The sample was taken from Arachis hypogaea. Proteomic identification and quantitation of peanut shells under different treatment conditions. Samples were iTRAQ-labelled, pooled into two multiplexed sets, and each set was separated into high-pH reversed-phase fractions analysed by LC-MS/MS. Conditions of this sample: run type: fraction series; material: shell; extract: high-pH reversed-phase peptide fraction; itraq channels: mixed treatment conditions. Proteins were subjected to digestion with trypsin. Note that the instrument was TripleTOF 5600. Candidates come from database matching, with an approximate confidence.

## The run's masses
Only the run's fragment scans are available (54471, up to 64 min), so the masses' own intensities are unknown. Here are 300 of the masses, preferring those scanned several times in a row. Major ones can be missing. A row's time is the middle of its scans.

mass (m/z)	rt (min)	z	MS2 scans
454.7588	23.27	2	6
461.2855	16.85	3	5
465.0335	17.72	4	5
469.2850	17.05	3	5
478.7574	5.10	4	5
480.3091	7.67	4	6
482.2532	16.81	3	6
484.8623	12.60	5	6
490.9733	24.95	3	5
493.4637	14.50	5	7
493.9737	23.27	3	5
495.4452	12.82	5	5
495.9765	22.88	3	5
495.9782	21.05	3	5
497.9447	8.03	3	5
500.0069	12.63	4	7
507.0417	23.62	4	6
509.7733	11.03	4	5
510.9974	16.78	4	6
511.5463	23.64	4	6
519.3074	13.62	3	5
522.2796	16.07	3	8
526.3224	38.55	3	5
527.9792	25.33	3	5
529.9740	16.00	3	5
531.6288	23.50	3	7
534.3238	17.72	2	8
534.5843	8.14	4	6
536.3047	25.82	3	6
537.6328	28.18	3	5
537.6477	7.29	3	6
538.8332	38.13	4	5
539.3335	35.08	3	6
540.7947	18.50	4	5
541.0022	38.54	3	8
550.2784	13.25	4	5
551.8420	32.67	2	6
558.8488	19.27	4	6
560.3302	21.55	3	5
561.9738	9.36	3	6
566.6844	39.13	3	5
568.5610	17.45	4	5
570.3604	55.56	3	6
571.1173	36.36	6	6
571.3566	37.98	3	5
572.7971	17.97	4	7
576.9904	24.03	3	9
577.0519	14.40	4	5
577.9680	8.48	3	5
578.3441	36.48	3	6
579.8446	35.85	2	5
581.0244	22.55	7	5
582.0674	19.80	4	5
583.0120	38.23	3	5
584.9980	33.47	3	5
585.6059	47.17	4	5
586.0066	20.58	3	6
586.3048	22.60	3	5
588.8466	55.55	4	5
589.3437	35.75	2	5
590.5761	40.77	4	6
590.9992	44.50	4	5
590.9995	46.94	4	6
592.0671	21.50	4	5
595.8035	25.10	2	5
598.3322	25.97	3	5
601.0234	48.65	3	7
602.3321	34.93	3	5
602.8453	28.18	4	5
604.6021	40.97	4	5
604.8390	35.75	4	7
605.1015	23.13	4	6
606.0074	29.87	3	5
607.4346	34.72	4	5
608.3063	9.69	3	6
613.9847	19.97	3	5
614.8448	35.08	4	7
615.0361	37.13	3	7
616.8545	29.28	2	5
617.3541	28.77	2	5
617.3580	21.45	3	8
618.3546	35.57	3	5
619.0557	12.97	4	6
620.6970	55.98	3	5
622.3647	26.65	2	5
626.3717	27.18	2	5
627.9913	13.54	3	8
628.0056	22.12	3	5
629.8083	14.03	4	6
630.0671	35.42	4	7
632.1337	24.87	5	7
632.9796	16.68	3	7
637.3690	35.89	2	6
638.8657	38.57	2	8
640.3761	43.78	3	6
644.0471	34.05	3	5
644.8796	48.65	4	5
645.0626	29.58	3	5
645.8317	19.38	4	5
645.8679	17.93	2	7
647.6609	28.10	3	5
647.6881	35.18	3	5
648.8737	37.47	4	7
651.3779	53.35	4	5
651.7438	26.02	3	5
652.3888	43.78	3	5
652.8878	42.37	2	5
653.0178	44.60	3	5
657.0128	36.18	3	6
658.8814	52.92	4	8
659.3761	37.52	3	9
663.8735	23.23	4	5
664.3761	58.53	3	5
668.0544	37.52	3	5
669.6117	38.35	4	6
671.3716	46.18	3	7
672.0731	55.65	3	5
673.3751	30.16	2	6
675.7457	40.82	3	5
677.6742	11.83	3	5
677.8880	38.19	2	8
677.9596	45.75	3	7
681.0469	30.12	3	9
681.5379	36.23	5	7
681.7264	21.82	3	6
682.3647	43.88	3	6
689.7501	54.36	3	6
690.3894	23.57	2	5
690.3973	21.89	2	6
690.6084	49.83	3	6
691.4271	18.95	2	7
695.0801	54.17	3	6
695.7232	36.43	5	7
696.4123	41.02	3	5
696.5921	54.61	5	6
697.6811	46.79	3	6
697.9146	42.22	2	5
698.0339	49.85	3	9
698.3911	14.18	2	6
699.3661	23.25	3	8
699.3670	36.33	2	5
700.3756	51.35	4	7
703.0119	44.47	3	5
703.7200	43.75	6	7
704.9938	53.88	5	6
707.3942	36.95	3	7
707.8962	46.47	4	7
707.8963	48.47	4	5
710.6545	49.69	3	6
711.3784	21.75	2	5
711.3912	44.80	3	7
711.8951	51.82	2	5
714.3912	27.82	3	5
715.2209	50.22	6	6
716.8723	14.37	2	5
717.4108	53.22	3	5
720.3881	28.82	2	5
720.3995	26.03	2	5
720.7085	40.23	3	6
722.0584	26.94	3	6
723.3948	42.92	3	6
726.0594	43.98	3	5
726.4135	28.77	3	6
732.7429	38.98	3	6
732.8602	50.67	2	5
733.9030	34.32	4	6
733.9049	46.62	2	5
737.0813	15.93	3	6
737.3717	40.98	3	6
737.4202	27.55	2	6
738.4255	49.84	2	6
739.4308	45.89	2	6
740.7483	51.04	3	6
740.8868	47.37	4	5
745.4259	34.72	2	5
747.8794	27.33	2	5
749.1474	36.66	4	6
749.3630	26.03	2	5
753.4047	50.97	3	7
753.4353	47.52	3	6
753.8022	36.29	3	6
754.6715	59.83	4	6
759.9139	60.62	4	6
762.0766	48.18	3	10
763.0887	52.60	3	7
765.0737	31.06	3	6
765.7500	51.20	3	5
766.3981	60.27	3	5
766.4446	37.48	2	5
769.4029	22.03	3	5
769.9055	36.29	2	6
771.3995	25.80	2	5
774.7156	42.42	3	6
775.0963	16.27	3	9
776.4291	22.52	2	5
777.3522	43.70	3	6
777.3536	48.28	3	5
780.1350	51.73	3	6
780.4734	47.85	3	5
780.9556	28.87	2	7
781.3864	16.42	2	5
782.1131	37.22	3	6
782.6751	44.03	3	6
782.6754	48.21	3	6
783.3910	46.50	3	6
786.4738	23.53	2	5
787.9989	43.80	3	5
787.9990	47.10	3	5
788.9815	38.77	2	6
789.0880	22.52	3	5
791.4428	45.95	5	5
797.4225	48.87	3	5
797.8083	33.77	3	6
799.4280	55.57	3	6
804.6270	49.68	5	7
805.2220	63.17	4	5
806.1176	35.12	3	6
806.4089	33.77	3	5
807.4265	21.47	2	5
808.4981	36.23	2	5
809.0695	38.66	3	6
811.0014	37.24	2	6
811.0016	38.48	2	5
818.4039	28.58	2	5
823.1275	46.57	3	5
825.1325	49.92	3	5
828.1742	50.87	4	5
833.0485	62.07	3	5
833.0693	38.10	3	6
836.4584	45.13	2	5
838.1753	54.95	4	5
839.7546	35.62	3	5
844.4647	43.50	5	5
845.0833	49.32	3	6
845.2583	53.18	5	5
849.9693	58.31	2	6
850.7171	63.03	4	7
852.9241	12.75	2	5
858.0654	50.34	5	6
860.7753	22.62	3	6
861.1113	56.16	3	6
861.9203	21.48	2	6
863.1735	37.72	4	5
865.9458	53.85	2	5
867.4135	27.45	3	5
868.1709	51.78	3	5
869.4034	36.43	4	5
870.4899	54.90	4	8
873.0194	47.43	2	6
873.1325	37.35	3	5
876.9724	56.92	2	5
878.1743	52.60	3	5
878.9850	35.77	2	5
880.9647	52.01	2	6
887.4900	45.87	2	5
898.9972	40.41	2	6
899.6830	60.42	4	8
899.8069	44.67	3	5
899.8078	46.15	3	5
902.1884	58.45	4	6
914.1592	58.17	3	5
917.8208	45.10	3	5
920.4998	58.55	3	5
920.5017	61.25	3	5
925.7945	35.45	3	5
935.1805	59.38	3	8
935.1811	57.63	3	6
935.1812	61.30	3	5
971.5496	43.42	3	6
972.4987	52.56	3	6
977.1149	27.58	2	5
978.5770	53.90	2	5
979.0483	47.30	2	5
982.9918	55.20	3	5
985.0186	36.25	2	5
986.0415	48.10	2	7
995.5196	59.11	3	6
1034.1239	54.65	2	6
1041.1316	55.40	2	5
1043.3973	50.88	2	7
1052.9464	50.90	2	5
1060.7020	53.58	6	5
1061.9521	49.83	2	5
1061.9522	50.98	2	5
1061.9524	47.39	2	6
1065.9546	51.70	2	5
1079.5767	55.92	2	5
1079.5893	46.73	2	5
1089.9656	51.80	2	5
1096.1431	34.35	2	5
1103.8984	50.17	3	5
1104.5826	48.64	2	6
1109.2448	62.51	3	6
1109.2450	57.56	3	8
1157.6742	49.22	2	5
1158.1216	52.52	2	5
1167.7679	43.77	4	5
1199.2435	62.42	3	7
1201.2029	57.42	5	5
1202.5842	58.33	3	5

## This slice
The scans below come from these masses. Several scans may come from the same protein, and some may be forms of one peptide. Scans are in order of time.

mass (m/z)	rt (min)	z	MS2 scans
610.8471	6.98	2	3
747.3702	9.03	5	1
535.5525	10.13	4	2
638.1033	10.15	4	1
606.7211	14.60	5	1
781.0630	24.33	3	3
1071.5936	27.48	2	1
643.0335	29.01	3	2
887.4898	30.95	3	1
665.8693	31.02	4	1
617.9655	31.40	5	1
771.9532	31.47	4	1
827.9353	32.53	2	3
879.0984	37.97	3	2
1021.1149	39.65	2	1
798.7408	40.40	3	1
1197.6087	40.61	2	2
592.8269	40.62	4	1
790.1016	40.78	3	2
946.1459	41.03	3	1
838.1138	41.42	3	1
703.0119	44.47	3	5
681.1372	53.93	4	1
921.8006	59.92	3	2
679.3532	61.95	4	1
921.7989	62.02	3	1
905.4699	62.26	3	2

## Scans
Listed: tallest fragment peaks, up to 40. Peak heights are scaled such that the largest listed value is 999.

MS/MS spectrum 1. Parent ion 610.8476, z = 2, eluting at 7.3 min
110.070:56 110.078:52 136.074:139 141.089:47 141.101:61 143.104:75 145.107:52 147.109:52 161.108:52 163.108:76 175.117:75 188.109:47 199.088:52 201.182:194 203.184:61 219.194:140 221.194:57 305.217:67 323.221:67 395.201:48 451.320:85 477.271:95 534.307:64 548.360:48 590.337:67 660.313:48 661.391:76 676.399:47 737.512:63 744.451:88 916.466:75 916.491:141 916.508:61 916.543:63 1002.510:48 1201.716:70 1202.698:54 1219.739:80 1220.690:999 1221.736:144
Best candidate: [iTRAQ8plex]-GDLAVQTGR (confidence 0.90)
Labelled peaks: 175.117 y1, 744.451 y7, 590.337 b3, 661.391 b4, 1220.690 p

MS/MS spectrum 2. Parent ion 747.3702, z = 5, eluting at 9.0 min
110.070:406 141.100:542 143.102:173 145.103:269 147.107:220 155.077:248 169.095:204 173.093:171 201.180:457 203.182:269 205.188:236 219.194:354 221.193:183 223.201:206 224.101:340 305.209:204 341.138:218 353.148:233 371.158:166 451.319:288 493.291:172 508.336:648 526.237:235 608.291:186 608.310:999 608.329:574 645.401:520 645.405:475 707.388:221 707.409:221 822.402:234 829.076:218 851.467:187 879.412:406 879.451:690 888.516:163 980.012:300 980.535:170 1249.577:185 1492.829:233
Best candidate: [iTRAQ8plex]-STDVN[Deamidated]GPGSEPAGDGQPMARPTTGMGATAAHGK[iTRAQ8plex] (confidence 0.90)
Labelled peaks: 451.319 y1, 508.336 y2, 645.401 y3, 888.516 y6, 980.012 y17^2+, 493.291 b2, 608.329 b3, 707.388 b4, 822.402 b5, 879.451 b6, 1249.577 b10, 371.158 int. PGSE, 110.070 imm. H, 305.209 tag ion

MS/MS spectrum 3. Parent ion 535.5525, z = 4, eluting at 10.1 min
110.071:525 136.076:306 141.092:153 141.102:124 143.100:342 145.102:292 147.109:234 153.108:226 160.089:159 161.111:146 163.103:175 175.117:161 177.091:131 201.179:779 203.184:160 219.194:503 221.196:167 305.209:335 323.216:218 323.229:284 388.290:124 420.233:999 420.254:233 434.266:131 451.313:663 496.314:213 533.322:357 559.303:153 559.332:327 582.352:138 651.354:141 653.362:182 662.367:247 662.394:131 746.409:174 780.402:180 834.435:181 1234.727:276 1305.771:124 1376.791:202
Best candidate: [iTRAQ8plex]-DLETAAAGDK[iTRAQ8plex]PSTVR (confidence 0.99)
Labelled peaks: 175.117 y1, 496.314 y6^2+, 1234.727 y9, 653.362 y10^2+, 1376.791 y11, 420.233 b1, 533.322 b2, 662.367 b3, 834.435 b5, 305.209 tag ion

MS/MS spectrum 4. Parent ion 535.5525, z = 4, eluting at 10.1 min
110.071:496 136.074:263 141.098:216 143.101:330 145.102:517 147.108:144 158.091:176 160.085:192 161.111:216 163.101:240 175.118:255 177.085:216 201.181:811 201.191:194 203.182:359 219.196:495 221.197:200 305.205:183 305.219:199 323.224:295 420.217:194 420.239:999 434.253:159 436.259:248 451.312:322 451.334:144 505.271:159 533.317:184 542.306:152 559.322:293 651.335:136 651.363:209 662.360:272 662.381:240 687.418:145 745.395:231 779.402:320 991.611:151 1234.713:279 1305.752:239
The same precursor as scan 3 and at about the same time. Recurring here: scan 3's b1, b2, b3, y1 and y9.
Best candidate: [iTRAQ8plex]-DLETAAAGDK[iTRAQ8plex]PSTVR (confidence 0.99)
Labelled peaks: 175.118 y1, 559.322 y5, 991.611 y6, 1234.713 y9, 1305.752 y10, 420.239 b1, 533.317 b2, 662.360 b3, 158.091 y1-17, 745.395 b4-18

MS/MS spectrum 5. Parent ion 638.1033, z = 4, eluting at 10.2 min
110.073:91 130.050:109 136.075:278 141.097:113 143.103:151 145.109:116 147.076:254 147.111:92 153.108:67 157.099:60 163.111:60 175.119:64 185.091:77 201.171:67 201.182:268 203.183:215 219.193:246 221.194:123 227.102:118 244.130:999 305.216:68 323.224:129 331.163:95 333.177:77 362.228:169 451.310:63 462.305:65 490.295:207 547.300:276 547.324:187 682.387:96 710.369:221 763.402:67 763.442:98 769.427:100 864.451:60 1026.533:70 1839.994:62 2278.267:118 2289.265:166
Best candidate: [iTRAQ8plex]-GQGYLSDK[iTRAQ8plex]K[iTRAQ8plex]EEASPQ (confidence 0.99)
Labelled peaks: 147.076 y1, 244.130 y2, 331.163 y3, 547.300 y9^3+, 1839.994 y11, 362.228 b1, 490.295 b2, 547.324 b3, 710.369 b4, 769.427 b13^3+, 130.050 y1-17, 227.102 y2-17, 2289.265 b13-17, 462.305 a2, 185.091 int. SP, 136.075 imm. Y

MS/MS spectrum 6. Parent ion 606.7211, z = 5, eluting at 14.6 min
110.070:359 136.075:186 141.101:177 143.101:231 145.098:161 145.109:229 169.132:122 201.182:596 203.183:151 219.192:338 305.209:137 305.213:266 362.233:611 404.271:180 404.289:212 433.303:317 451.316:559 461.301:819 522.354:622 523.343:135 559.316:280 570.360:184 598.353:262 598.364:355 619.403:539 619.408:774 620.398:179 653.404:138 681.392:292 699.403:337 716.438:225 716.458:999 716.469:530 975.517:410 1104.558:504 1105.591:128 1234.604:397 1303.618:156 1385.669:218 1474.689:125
Best candidate: [iTRAQ8plex]-VEGGGGYDRDLETAAAGDK[iTRAQ8plex]PSTVR (confidence 0.60)
Labelled peaks: 559.316 y5, 404.289 b1, 136.075 imm. Y, 305.213 tag ion
Probably mixed in: [iTRAQ8plex]-GVHTFEEESTSPVPPAK[iTRAQ8plex] (4+, m/z 605.83): 451.316 y1, 461.301 b2, 522.354 y2, 598.364 b3, 619.408 y3, 716.458 y4, 975.517 b6, 1104.558 b7

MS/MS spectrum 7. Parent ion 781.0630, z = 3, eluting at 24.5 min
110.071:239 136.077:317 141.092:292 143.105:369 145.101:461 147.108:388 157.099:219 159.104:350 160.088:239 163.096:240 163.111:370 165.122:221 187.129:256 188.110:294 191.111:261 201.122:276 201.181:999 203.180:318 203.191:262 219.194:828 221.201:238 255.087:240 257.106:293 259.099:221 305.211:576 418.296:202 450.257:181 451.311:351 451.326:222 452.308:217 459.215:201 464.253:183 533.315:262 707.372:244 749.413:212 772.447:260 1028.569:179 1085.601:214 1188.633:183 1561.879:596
Best candidate: [iTRAQ8plex]-SFEEMAQEADEYRK[iTRAQ8plex] (confidence 0.60)
Labelled peaks: 451.311 y1, 1085.601 y6, 707.372 y9^2+, 136.077 imm. Y, 305.211 tag ion

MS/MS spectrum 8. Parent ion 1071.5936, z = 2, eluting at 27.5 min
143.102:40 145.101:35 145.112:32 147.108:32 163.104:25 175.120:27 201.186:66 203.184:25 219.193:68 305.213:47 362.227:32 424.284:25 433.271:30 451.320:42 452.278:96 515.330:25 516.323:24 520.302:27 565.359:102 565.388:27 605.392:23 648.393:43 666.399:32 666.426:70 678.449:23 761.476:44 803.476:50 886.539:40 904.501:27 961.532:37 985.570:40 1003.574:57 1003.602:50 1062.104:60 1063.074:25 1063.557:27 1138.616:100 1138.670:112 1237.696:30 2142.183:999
Best candidate: unidentified

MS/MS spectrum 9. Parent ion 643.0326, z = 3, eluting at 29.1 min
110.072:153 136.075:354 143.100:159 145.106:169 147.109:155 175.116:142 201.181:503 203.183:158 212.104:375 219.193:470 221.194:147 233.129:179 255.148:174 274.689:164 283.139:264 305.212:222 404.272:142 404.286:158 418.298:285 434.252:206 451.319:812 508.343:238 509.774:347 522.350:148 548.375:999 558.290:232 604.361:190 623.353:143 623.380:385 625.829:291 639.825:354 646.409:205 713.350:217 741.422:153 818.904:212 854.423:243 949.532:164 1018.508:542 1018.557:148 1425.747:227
Best candidate: [iTRAQ8plex]-ILDDSTLEIN[Deamidated]GK[iTRAQ8plex] (confidence 0.50)
Labelled peaks: 451.319 y1, 508.343 y2, 418.298 b1, 646.409 b3, 305.212 tag ion

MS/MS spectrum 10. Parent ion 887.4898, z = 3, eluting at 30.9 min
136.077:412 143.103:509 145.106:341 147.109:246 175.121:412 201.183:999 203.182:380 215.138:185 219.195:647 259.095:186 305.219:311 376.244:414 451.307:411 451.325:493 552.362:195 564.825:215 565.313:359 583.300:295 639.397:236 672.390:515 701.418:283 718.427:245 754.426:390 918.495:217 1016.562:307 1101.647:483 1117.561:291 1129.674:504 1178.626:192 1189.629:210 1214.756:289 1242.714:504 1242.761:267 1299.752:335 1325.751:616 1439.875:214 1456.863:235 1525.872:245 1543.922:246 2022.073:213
Best candidate: [iTRAQ8plex]-AWRPNSLITLSAEYDSTK[iTRAQ8plex] (confidence 0.99)
Labelled peaks: 451.325 y1, 552.362 y2, 639.397 y3, 754.426 y4, 1117.561 y7, 376.244 b1, 718.427 b3, 1016.562 b6, 565.313 b7^2+, 1242.714 b8, 672.390 b9^2+, 1456.863 b10, 2022.073 b15, 1325.751 b9-18, 1525.872 b11-18, 215.138 int. IT, 136.077 imm. Y

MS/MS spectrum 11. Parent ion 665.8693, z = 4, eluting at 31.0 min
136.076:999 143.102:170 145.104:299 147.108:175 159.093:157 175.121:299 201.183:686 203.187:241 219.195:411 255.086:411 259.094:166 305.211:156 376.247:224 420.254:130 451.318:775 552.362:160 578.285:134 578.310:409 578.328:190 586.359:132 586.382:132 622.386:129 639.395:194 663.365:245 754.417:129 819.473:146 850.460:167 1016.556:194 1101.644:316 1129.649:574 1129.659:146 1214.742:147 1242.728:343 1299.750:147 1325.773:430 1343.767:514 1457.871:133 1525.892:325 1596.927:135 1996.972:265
Same neutral mass as scan 10, in a different charge state and at about the same time. The peaks in common include that scan's b1, b6, b8, y1, y2, y3 and y4.
Best candidate: [iTRAQ8plex]-AWRPNSLITLSAEYDSTK[iTRAQ8plex] (confidence 0.99)
Labelled peaks: 451.318 y1, 552.362 y2, 639.395 y3, 754.417 y4, 376.247 b1, 1016.556 b6, 1129.649 b7, 1242.728 b8, 1343.767 b9, 1325.773 b9-18, 1525.892 b11-18, 1596.927 b12-18, 1101.644 a7, 136.076 imm. Y, 159.093 imm. W, 305.211 tag ion

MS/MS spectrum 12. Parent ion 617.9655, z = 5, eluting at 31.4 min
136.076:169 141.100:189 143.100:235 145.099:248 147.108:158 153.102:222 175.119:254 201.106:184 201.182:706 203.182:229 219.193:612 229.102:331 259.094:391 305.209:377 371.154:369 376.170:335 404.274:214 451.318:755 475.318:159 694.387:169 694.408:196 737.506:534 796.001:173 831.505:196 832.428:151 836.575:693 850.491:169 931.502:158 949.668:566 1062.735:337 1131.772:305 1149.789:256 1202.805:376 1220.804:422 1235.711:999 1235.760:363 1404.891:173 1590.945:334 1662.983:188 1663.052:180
Best candidate: [iTRAQ8plex]-K[iTRAQ8plex]VIISAPSADAPMFVVGVNEK[iTRAQ8plex] at M+1 (confidence 0.99)
Labelled peaks: 451.318 y1, 694.408 y3, 850.491 y5, 737.506 b1, 836.575 b2, 949.668 b3, 1062.735 b4, 1149.789 b5, 1220.804 b6, 1404.891 b8, 1590.945 b10, 796.001 b10^2+, 831.505 b11^2+, 832.428 y13-17^2+, 1131.772 b5-18, 1202.805 b6-18, 201.106 int. PM-28, 229.102 int. PM, 371.154 int. PSAD, 376.170 int. PMF

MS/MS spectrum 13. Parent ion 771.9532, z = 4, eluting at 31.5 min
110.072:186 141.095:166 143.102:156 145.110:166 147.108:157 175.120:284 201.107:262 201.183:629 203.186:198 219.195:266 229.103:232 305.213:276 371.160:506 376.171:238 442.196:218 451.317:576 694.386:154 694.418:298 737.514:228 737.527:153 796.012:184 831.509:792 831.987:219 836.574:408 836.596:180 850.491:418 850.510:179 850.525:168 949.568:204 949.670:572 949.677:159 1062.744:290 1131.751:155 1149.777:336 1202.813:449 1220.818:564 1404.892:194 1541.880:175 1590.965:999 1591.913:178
Best candidate: [iTRAQ8plex]-K[iTRAQ8plex]VIISAPSADAPMFVVGVNEK[iTRAQ8plex] (confidence 0.99)
Labelled peaks: 451.317 y1, 850.491 y5, 949.568 y6, 737.514 b1, 836.574 b2, 949.670 b3, 1062.744 b4, 1149.777 b5, 1220.818 b6, 1404.892 b8, 1590.965 b10, 831.509 b11^2+, 1131.751 b5-18, 1202.813 b6-18, 376.171 int. PMF, 442.196 int. PSADA, 305.213 tag ion

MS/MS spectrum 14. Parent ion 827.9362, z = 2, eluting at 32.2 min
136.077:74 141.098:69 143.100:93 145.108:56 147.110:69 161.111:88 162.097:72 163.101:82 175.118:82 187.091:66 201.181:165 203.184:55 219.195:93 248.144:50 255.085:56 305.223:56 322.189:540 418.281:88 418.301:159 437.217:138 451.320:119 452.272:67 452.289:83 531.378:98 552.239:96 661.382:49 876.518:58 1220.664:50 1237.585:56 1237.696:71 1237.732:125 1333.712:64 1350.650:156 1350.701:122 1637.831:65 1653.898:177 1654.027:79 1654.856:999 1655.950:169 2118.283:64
Best candidate: [iTRAQ8plex]-LIENLSEN[Deamidated]DFR (confidence 0.98)
Labelled peaks: 175.118 y1, 322.189 y2, 437.217 y3, 552.239 y4, 1237.585 y10, 418.301 b1, 531.378 b2, 1333.712 b9

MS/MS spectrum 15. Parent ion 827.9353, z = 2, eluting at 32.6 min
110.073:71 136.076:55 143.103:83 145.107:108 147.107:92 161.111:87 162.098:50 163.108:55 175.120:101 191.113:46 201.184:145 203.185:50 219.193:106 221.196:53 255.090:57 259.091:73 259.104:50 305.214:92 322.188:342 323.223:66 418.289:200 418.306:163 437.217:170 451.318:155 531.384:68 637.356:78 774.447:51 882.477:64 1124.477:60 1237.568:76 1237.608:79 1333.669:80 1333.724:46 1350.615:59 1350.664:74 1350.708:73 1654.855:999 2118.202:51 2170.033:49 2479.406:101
The same precursor as scan 14 and at about the same time. Shared peaks include scan 14's b2, y1, y2, y3 and y10.
Best candidate: [iTRAQ8plex]-LIENLSEN[Deamidated]DFR (confidence 0.90); [iTRAQ8plex]-LIEN[Deamidated]LSENDFR (confidence 0.10)
These differ only in where the modification sits.
Labelled peaks, taking the likeliest candidate: 175.120 y1, 322.188 y2, 437.217 y3, 1124.477 y9, 1237.568 y10, 418.289 b1, 531.384 b2, 1333.669 b9, 1654.855 p, 305.214 tag ion

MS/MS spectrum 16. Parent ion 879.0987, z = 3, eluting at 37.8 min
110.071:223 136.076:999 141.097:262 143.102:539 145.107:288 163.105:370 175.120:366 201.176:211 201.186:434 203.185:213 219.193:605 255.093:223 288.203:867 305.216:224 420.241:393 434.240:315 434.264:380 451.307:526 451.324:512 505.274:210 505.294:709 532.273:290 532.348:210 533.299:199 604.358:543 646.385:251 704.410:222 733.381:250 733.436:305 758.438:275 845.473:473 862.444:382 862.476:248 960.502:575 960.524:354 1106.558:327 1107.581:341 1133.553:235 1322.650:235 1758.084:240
Best candidate: [iTRAQ8plex]-EAVEEGGSSYSQFN[Deamidated]SLIEDLR (confidence 0.99)
Labelled peaks: 175.120 y1, 288.203 y2, 532.273 y4, 758.438 y6, 845.473 y7, 960.502 y8, 1107.581 y9, 1322.650 y11, 505.294 b2, 604.358 b3, 862.444 b5, 136.076 imm. Y

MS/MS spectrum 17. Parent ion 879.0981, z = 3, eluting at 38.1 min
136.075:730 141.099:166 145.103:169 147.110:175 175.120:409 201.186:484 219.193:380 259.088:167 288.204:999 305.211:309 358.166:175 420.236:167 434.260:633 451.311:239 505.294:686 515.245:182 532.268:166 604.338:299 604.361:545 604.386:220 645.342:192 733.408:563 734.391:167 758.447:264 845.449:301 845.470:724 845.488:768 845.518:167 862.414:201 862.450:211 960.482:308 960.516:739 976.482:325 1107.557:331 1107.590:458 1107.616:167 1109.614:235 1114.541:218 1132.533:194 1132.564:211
Same precursor as scan 16 and at about the same time. Shared peaks include that scan's b5, y1, y2, y4, y6, y7, y8 and y9.
Best candidate: [iTRAQ8plex]-EAVEEGGSSYSQFN[Deamidated]SLIEDLR (confidence 0.95)
Labelled peaks: 175.120 y1, 288.204 y2, 532.268 y4, 758.447 y6, 845.470 y7, 960.516 y8, 1107.557 y9, 434.260 b1, 505.294 b2, 604.361 b3, 733.408 b4, 862.450 b5, 976.482 b7, 515.245 y4-17, 1132.533 b9-18, 136.075 imm. Y, 305.211 tag ion

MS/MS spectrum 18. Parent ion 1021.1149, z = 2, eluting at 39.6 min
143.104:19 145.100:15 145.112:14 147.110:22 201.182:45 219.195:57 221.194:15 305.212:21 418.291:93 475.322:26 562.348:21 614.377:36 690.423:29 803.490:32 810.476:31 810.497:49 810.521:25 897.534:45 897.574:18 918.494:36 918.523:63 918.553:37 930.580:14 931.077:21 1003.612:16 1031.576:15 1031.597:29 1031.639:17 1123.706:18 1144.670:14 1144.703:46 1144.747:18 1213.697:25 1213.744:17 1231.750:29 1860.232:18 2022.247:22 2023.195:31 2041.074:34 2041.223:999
Best candidate: [iTRAQ8plex]-LGSQLDILSPVK[iTRAQ8plex]Y (confidence 0.99)
Labelled peaks: 614.377 y2, 810.497 y4, 897.534 y5, 1123.706 y7, 418.291 b1, 475.322 b2, 562.348 b3, 803.490 b5, 918.523 b6, 1031.597 b7, 1144.703 b8, 930.580 b12^2+, 1213.697 b9-18, 1003.612 a7, 2041.223 p, 305.212 tag ion, 931.077 b12^2+ isotope

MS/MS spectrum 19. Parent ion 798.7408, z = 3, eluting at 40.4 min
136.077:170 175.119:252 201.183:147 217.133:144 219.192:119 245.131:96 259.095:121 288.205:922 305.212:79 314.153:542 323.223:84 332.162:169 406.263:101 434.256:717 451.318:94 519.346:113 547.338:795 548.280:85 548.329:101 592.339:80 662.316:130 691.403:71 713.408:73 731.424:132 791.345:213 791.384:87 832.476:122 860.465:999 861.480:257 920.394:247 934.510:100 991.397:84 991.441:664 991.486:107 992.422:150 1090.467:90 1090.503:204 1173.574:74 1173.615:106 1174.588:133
Best candidate: [iTRAQ8plex]-ELPSEPFSLVAEEDSGDLR (confidence 0.99)
Labelled peaks: 175.119 y1, 288.205 y2, 662.316 y6, 791.345 y7, 920.394 y8, 991.441 y9, 1090.503 y10, 434.256 b1, 547.338 b2, 731.424 b4, 860.465 b5, 713.408 b4-18, 1173.615 b8-18, 406.263 a1, 519.346 a2, 832.476 a5, 217.133 int. PF-28, 245.131 int. PF, 259.095 int. EE, 314.153 int. PFS-18, 332.162 int. PFS, 305.212 tag ion

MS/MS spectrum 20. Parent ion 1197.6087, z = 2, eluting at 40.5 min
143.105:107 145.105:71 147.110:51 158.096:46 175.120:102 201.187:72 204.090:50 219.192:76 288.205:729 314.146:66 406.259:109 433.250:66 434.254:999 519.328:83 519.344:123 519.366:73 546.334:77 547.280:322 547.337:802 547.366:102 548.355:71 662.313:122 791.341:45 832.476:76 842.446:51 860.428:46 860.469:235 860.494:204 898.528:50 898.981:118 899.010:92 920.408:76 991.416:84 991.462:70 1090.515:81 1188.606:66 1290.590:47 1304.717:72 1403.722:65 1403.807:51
Same neutral mass as scan 19, in a different charge state and at about the same time. Recurring here: that scan's b2, b5, y1, y2, y6, y7, y8 and y10.
Best candidate: [iTRAQ8plex]-ELPSEPFSLVAEEDSGDLR (confidence 0.99)
Labelled peaks: 175.120 y1, 288.205 y2, 547.280 y5, 662.313 y6, 791.341 y7, 920.408 y8, 991.416 y9, 1090.515 y10, 434.254 b1, 547.337 b2, 860.469 b5, 1304.717 b9, 842.446 b5-18, 406.259 a1, 519.344 a2, 832.476 a5, 1188.606 p-18^2+

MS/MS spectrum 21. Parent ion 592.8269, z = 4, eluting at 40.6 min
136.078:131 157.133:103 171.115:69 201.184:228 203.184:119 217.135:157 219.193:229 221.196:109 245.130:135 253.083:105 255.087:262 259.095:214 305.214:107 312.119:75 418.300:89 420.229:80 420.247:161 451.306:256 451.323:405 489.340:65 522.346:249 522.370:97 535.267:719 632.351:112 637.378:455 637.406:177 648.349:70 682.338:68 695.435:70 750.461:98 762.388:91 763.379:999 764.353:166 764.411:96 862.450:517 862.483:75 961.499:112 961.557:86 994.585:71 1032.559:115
Best candidate: [iTRAQ8plex]-DDIDVVAINDPFIDAK[iTRAQ8plex] (confidence 0.99)
Labelled peaks: 451.323 y1, 522.346 y2, 637.378 y3, 750.461 y4, 994.585 y6, 420.247 b1, 535.267 b2, 648.349 b3, 763.379 b4, 862.450 b5, 961.499 b6, 1032.559 b7, 217.135 int. PF-28, 245.130 int. PF, 305.214 tag ion

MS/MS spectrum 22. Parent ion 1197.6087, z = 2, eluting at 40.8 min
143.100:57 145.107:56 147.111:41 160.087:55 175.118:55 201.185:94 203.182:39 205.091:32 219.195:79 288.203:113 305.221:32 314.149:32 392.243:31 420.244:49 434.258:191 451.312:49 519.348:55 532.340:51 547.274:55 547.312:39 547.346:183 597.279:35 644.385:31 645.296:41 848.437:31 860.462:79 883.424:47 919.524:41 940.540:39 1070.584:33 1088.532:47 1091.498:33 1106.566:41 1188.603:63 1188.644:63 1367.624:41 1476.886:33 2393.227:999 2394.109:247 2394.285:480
Same precursor as scan 20 and at about the same time. Shared peaks include scan 20's b1, b2, b5, y1, y2 and y5.
Best candidate: [iTRAQ8plex]-ELPSEPFSLVAEEDSGDLR (confidence 0.90)
Labelled peaks: 175.118 y1, 288.203 y2, 547.274 y5, 434.258 b1, 547.346 b2, 644.385 b3, 860.462 b5, 645.296 y6-17, 519.348 a2, 1188.603 p-18^2+

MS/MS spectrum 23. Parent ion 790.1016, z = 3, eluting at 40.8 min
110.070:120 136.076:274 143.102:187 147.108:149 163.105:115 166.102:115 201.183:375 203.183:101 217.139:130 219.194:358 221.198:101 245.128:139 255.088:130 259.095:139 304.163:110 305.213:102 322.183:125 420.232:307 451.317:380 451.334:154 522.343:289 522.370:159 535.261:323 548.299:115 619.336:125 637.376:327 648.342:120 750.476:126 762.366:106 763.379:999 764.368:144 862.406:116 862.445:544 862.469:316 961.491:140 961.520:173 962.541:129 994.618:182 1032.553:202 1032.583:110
Same neutral mass as scan 21, in a different charge state and at about the same time. Recurring here: that scan's b3, b4, b5, b6, b7, y1, y3 and y4.
Best candidate: [iTRAQ8plex]-DDIDVVAINDPFIDAK[iTRAQ8plex] (confidence 0.99)
Labelled peaks: 451.317 y1, 637.376 y3, 750.476 y4, 420.232 b1, 535.261 b2, 648.342 b3, 763.379 b4, 862.445 b5, 961.520 b6, 1032.553 b7, 245.128 int. PF, 305.213 tag ion

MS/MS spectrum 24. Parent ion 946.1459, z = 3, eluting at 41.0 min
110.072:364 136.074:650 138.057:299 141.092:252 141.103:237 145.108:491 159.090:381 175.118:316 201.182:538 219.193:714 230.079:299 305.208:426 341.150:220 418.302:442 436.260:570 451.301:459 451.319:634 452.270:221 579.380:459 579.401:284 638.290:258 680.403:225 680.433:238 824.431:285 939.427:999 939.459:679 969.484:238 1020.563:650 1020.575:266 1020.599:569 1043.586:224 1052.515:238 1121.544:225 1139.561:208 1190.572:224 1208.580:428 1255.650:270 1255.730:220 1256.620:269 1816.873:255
Best candidate: [iTRAQ8plex]-MSDSVDLSSYAQN[Deamidated]LPGWTGAK[iTRAQ8plex] (confidence 0.55); [iTRAQ8plex]-MSDSVDLSSYAQ[Deamidated]NLPGWTGAK[iTRAQ8plex] (confidence 0.15); [iTRAQ8plex]-MSDSVDLSSYAQNLPGWTGAK[iTRAQ8plex] at M+1 (confidence 0.15)
A deamidated peptide is hard to tell from a heavier isotope of the unmodified one.
Labelled peaks, taking the likeliest candidate: 451.319 y1, 579.380 y3, 680.433 y4, 1020.575 y7, 436.260 b1, 824.431 b5, 939.427 b6, 1052.515 b7, 1139.561 b8, 1816.873 b14, 1121.544 b8-18, 1208.580 b9-18, 136.074 imm. Y, 159.090 imm. W

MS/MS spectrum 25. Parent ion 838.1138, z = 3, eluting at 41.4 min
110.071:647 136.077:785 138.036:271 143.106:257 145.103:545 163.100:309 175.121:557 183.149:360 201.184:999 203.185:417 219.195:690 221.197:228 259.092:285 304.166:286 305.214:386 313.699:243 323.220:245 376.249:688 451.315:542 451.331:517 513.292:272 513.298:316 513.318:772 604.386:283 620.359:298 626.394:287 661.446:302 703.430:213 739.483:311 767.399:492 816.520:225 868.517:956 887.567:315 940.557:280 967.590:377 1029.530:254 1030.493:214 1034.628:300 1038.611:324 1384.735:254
Best candidate: [iTRAQ8plex]-AHILEVASGSDVFDSVATYAR (confidence 0.90)
Labelled peaks: 175.121 y1, 767.399 y7, 376.249 b1, 513.318 b2, 626.394 b3, 313.699 b3^2+, 739.483 b4, 868.517 b5, 967.590 b6, 1038.611 b7, 1384.735 b11, 110.071 imm. H, 136.077 imm. Y, 305.214 tag ion

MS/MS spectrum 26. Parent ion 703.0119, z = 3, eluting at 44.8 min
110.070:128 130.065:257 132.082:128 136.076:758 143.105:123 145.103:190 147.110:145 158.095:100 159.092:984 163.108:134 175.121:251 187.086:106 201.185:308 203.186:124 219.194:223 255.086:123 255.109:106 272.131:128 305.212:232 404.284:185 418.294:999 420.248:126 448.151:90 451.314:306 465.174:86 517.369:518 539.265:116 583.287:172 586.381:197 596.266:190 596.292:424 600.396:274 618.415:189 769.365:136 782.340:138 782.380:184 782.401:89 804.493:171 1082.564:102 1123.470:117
Best candidate: [iTRAQ8plex]-LVTWYDNEWGYSNR (confidence 0.99)
Labelled peaks: 175.121 y1, 539.265 y4, 418.294 b1, 517.369 b2, 618.415 b3, 804.493 b4, 1082.564 b6, 158.095 y1-17, 272.131 y2-17, 600.396 b3-18, 465.174 int. WYD, 136.076 imm. Y, 159.092 imm. W, 305.212 tag ion

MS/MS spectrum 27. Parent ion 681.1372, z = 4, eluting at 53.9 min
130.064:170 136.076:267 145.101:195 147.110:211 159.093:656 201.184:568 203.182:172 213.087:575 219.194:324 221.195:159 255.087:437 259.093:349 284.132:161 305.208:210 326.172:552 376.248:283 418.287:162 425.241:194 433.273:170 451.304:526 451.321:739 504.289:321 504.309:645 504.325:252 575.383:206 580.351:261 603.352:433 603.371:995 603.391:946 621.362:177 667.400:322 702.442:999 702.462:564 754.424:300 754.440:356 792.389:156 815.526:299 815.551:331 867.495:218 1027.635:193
Best candidate: [iTRAQ8plex]-AGAVVLPDLVATQEWLSSEK[iTRAQ8plex] (confidence 0.99)
Labelled peaks: 451.321 y1, 580.351 y2, 667.400 y3, 754.424 y4, 867.495 y5, 376.248 b1, 433.273 b2, 504.309 b3, 603.371 b4, 702.442 b5, 815.526 b6, 575.383 a4, 326.172 int. LPD, 425.241 int. VLPD, 159.093 imm. W

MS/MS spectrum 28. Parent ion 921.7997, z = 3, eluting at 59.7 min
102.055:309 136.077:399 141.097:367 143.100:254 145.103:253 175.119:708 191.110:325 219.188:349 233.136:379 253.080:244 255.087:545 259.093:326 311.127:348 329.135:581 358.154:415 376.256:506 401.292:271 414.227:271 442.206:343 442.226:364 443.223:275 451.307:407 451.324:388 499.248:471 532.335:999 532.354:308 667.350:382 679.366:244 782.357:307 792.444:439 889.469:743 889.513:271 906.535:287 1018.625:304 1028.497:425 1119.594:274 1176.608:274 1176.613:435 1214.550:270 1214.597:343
Best candidate: [iTRAQ8plex]-AGVPMEVMGLM[Oxidation]LGEFVDEYTVR (confidence 0.90)
Labelled peaks: 175.119 y1, 667.350 y5, 782.357 y6, 1028.497 y8, 1214.550 y10, 376.256 b1, 532.335 b3, 889.469 b6, 1119.594 b8, 1176.608 b9, 102.055 imm. E, 136.077 imm. Y

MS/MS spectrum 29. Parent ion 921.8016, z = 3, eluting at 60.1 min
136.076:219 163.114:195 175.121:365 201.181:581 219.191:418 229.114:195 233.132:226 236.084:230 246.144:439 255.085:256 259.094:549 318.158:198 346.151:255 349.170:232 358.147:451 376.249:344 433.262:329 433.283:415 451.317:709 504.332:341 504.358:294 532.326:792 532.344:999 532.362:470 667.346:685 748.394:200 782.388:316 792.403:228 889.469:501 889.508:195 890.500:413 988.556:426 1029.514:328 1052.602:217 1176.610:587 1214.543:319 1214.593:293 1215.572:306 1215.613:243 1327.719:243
Same precursor as scan 28 and at about the same time. Recurring here: that scan's b1, b3, b6, b9, y1 and y5.
Best candidate: [iTRAQ8plex]-AGVPMEVMGLM[Oxidation]LGEFVDEYTVR (confidence 0.85)
Labelled peaks: 175.121 y1, 667.346 y5, 782.388 y6, 1214.593 y10, 376.249 b1, 532.344 b3, 889.469 b6, 988.556 b7, 1176.610 b9, 504.358 a3, 358.147 int. PME, 136.076 imm. Y

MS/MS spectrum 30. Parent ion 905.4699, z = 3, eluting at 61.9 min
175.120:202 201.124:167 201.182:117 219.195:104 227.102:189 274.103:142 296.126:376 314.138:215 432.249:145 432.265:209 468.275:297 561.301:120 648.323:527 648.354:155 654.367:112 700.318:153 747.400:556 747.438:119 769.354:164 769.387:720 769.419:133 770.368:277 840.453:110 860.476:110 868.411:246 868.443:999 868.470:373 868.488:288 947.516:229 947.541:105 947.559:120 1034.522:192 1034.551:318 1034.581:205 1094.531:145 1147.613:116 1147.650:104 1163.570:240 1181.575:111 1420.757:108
Best candidate: [iTRAQ8plex]-YWDVPESISADLSSLVSESGIR (confidence 0.99)
Labelled peaks: 175.120 y1, 432.249 y4, 561.301 y5, 648.323 y6, 747.400 y7, 860.476 y8, 947.516 y9, 1034.551 y10, 1147.650 y11, 468.275 b1, 654.367 b2, 769.387 b3, 868.443 b4, 1094.531 b6, 1181.575 b7, 1163.570 b7-18, 840.453 a4, 201.124 int. SI, 227.102 int. PE, 274.103 int. SAD

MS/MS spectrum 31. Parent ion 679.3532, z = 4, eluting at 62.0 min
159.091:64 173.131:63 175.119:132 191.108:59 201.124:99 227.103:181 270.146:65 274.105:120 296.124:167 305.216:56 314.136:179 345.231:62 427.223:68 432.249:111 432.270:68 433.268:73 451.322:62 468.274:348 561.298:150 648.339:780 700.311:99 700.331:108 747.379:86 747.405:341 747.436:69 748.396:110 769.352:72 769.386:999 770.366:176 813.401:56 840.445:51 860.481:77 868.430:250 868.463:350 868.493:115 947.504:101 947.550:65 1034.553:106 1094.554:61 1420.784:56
The same neutral mass as scan 30, at another charge and at about the same time. Recurring here: that scan's b6, y1, y4, y5, y7, y8, y9 and y10.
Best candidate: [iTRAQ8plex]-YWDVPESISADLSSLVSESGIR (confidence 0.99)
Labelled peaks: 175.119 y1, 345.231 y3, 432.249 y4, 561.298 y5, 648.339 y6, 747.405 y7, 860.481 y8, 947.504 y9, 1034.553 y10, 468.274 b1, 769.386 b3, 868.463 b4, 1094.554 b6, 173.131 int. SI-28, 201.124 int. SI, 227.103 int. PE, 274.105 int. SAD, 296.124 int. PES-18, 314.136 int. PES, 427.223 int. PESI, 159.091 imm. W, 305.216 tag ion

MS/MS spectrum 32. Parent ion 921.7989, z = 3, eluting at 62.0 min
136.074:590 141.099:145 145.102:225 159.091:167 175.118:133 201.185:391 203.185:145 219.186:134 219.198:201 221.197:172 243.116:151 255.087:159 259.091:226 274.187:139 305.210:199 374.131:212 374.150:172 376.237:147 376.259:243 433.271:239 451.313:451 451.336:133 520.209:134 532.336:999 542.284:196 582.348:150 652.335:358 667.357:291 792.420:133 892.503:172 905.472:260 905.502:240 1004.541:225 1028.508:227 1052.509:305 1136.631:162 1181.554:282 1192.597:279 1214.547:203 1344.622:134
Same precursor as scan 28, but 2 min later. A modification may sit on another residue here, which would move the fragments between the two sites. Recurring here: that scan's b3, y1, y8 and y10.
Best candidate: [iTRAQ8plex]-AGVPM[Oxidation]EVMGLMLGEFVDEYTVR (confidence 0.90)
Labelled peaks: 175.118 y1, 274.187 y2, 1028.508 y8, 1214.547 y10, 433.271 b2, 532.336 b3, 905.472 b6, 1004.541 b7, 1192.597 b9, 136.074 imm. Y, 305.210 tag ion

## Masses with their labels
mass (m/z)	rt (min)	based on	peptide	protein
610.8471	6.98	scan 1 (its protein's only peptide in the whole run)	[iTRAQ8plex]-GDLAVQTGR	Nucleoside diphosphate kinase (A0A0A6ZDS5) (rests on one peptide)
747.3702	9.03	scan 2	[iTRAQ8plex]-STDVN[Deamidated]GPGSEPAGDGQPMARPTTGMGATAAHGK[iTRAQ8plex]	LEA4
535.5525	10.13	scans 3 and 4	[iTRAQ8plex]-DLETAAAGDK[iTRAQ8plex]PSTVR	Late embryogenesis abundant protein ECP63-like domain-containing protein (A0A445E780)
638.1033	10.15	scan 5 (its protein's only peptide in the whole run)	[iTRAQ8plex]-GQGYLSDK[iTRAQ8plex]K[iTRAQ8plex]EEASPQ	Mitochondrial pyruvate carrier (A0A444XUQ3) (rests on one peptide)
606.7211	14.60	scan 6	[iTRAQ8plex]-VEGGGGYDRDLETAAAGDK[iTRAQ8plex]PSTVR (uncertain)	Late embryogenesis abundant protein ECP63-like domain-containing protein (A0A445E780), if the peptide is right
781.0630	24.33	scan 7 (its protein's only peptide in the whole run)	[iTRAQ8plex]-SFEEMAQEADEYRK[iTRAQ8plex] (uncertain)	HIT domain-containing protein (A0A445EV89), if the peptide is right (rests on one peptide)
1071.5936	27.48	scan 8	not assigned	-
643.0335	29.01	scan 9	[iTRAQ8plex]-ILDDSTLEIN[Deamidated]GK[iTRAQ8plex] (uncertain)	Glyceraldehyde-3-phosphate dehydrogenase (A0A444Y0K0), if the peptide is right
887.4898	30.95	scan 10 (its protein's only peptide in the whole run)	[iTRAQ8plex]-AWRPNSLITLSAEYDSTK[iTRAQ8plex]	Mitochondrial outer membrane protein porin (A0A445ENH5) (rests on one peptide)
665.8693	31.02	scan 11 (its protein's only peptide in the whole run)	[iTRAQ8plex]-AWRPNSLITLSAEYDSTK[iTRAQ8plex]	Mitochondrial outer membrane protein porin (A0A445ENH5) (rests on one peptide)
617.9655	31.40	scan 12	[iTRAQ8plex]-K[iTRAQ8plex]VIISAPSADAPMFVVGVNEK[iTRAQ8plex] at M+1	Glyceraldehyde-3-phosphate dehydrogenase (A0A444Y0K0)
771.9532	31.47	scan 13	[iTRAQ8plex]-K[iTRAQ8plex]VIISAPSADAPMFVVGVNEK[iTRAQ8plex]	Glyceraldehyde-3-phosphate dehydrogenase (A0A444Y0K0)
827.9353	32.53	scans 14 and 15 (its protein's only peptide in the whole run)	[iTRAQ8plex]-LIENLSEN[Deamidated]DFR	SWIM-type domain-containing protein (A0A445DAI2) (rests on one peptide)
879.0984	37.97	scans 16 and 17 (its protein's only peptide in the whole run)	[iTRAQ8plex]-EAVEEGGSSYSQFN[Deamidated]SLIEDLR	Glycosyltransferase (A0A445ACV5) (rests on one peptide)
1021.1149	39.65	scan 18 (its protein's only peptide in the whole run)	[iTRAQ8plex]-LGSQLDILSPVK[iTRAQ8plex]Y	60S ribosomal protein (A0A445AIM2) (rests on one peptide)
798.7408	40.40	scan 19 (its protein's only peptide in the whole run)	[iTRAQ8plex]-ELPSEPFSLVAEEDSGDLR	3'(2'),5'-bisphosphate nucleotidase (A0A444ZSZ3) (rests on one peptide)
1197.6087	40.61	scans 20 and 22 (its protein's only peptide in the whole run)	[iTRAQ8plex]-ELPSEPFSLVAEEDSGDLR	3'(2'),5'-bisphosphate nucleotidase (A0A444ZSZ3) (rests on one peptide)
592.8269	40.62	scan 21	[iTRAQ8plex]-DDIDVVAINDPFIDAK[iTRAQ8plex]	Glyceraldehyde-3-phosphate dehydrogenase (A0A444Y0K0)
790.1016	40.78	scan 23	[iTRAQ8plex]-DDIDVVAINDPFIDAK[iTRAQ8plex]	Glyceraldehyde-3-phosphate dehydrogenase (A0A444Y0K0)
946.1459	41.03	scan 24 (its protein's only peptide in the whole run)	[iTRAQ8plex]-MSDSVDLSSYAQN[Deamidated]LPGWTGAK[iTRAQ8plex] (uncertain)	AAA+ ATPase domain-containing protein (A0A444ZZQ0) (rests on one peptide)
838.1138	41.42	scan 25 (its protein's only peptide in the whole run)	[iTRAQ8plex]-AHILEVASGSDVFDSVATYAR	PPC domain-containing protein (A0A445ARK9) (rests on one peptide)
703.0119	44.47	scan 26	[iTRAQ8plex]-LVTWYDNEWGYSNR	Glyceraldehyde-3-phosphate dehydrogenase (A0A444Y0K0)
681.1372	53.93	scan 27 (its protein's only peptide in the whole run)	[iTRAQ8plex]-AGAVVLPDLVATQEWLSSEK[iTRAQ8plex]	Haloacid dehalogenase-like hydrolase domain-containing protein 3 (A0A445DI91) (rests on one peptide)
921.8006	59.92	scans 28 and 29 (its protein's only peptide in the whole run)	[iTRAQ8plex]-AGVPMEVMGLM[Oxidation]LGEFVDEYTVR	MPN domain-containing protein (A0A445BC64) (rests on one peptide)
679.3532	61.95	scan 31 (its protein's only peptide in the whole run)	[iTRAQ8plex]-YWDVPESISADLSSLVSESGIR	Protein TRIGALACTOSYLDIACYLGLYCEROL 4 (A0A444XHJ4) (rests on one peptide)
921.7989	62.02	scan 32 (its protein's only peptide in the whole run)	[iTRAQ8plex]-AGVPM[Oxidation]EVMGLMLGEFVDEYTVR	MPN domain-containing protein (A0A445BC64) (rests on one peptide)
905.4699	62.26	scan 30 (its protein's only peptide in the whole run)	[iTRAQ8plex]-YWDVPESISADLSSLVSESGIR	Protein TRIGALACTOSYLDIACYLGLYCEROL 4 (A0A444XHJ4) (rests on one peptide)

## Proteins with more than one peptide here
- Scans 12, 13, 21, 23 and 26: 3 peptides of Glyceraldehyde-3-phosphate dehydrogenase (Ahy_B08g090770, A0A444Y0K0). These scans cover residues 32-47, 125-145 and 317-330 of its 345 residues. Scan 9 may belong here too.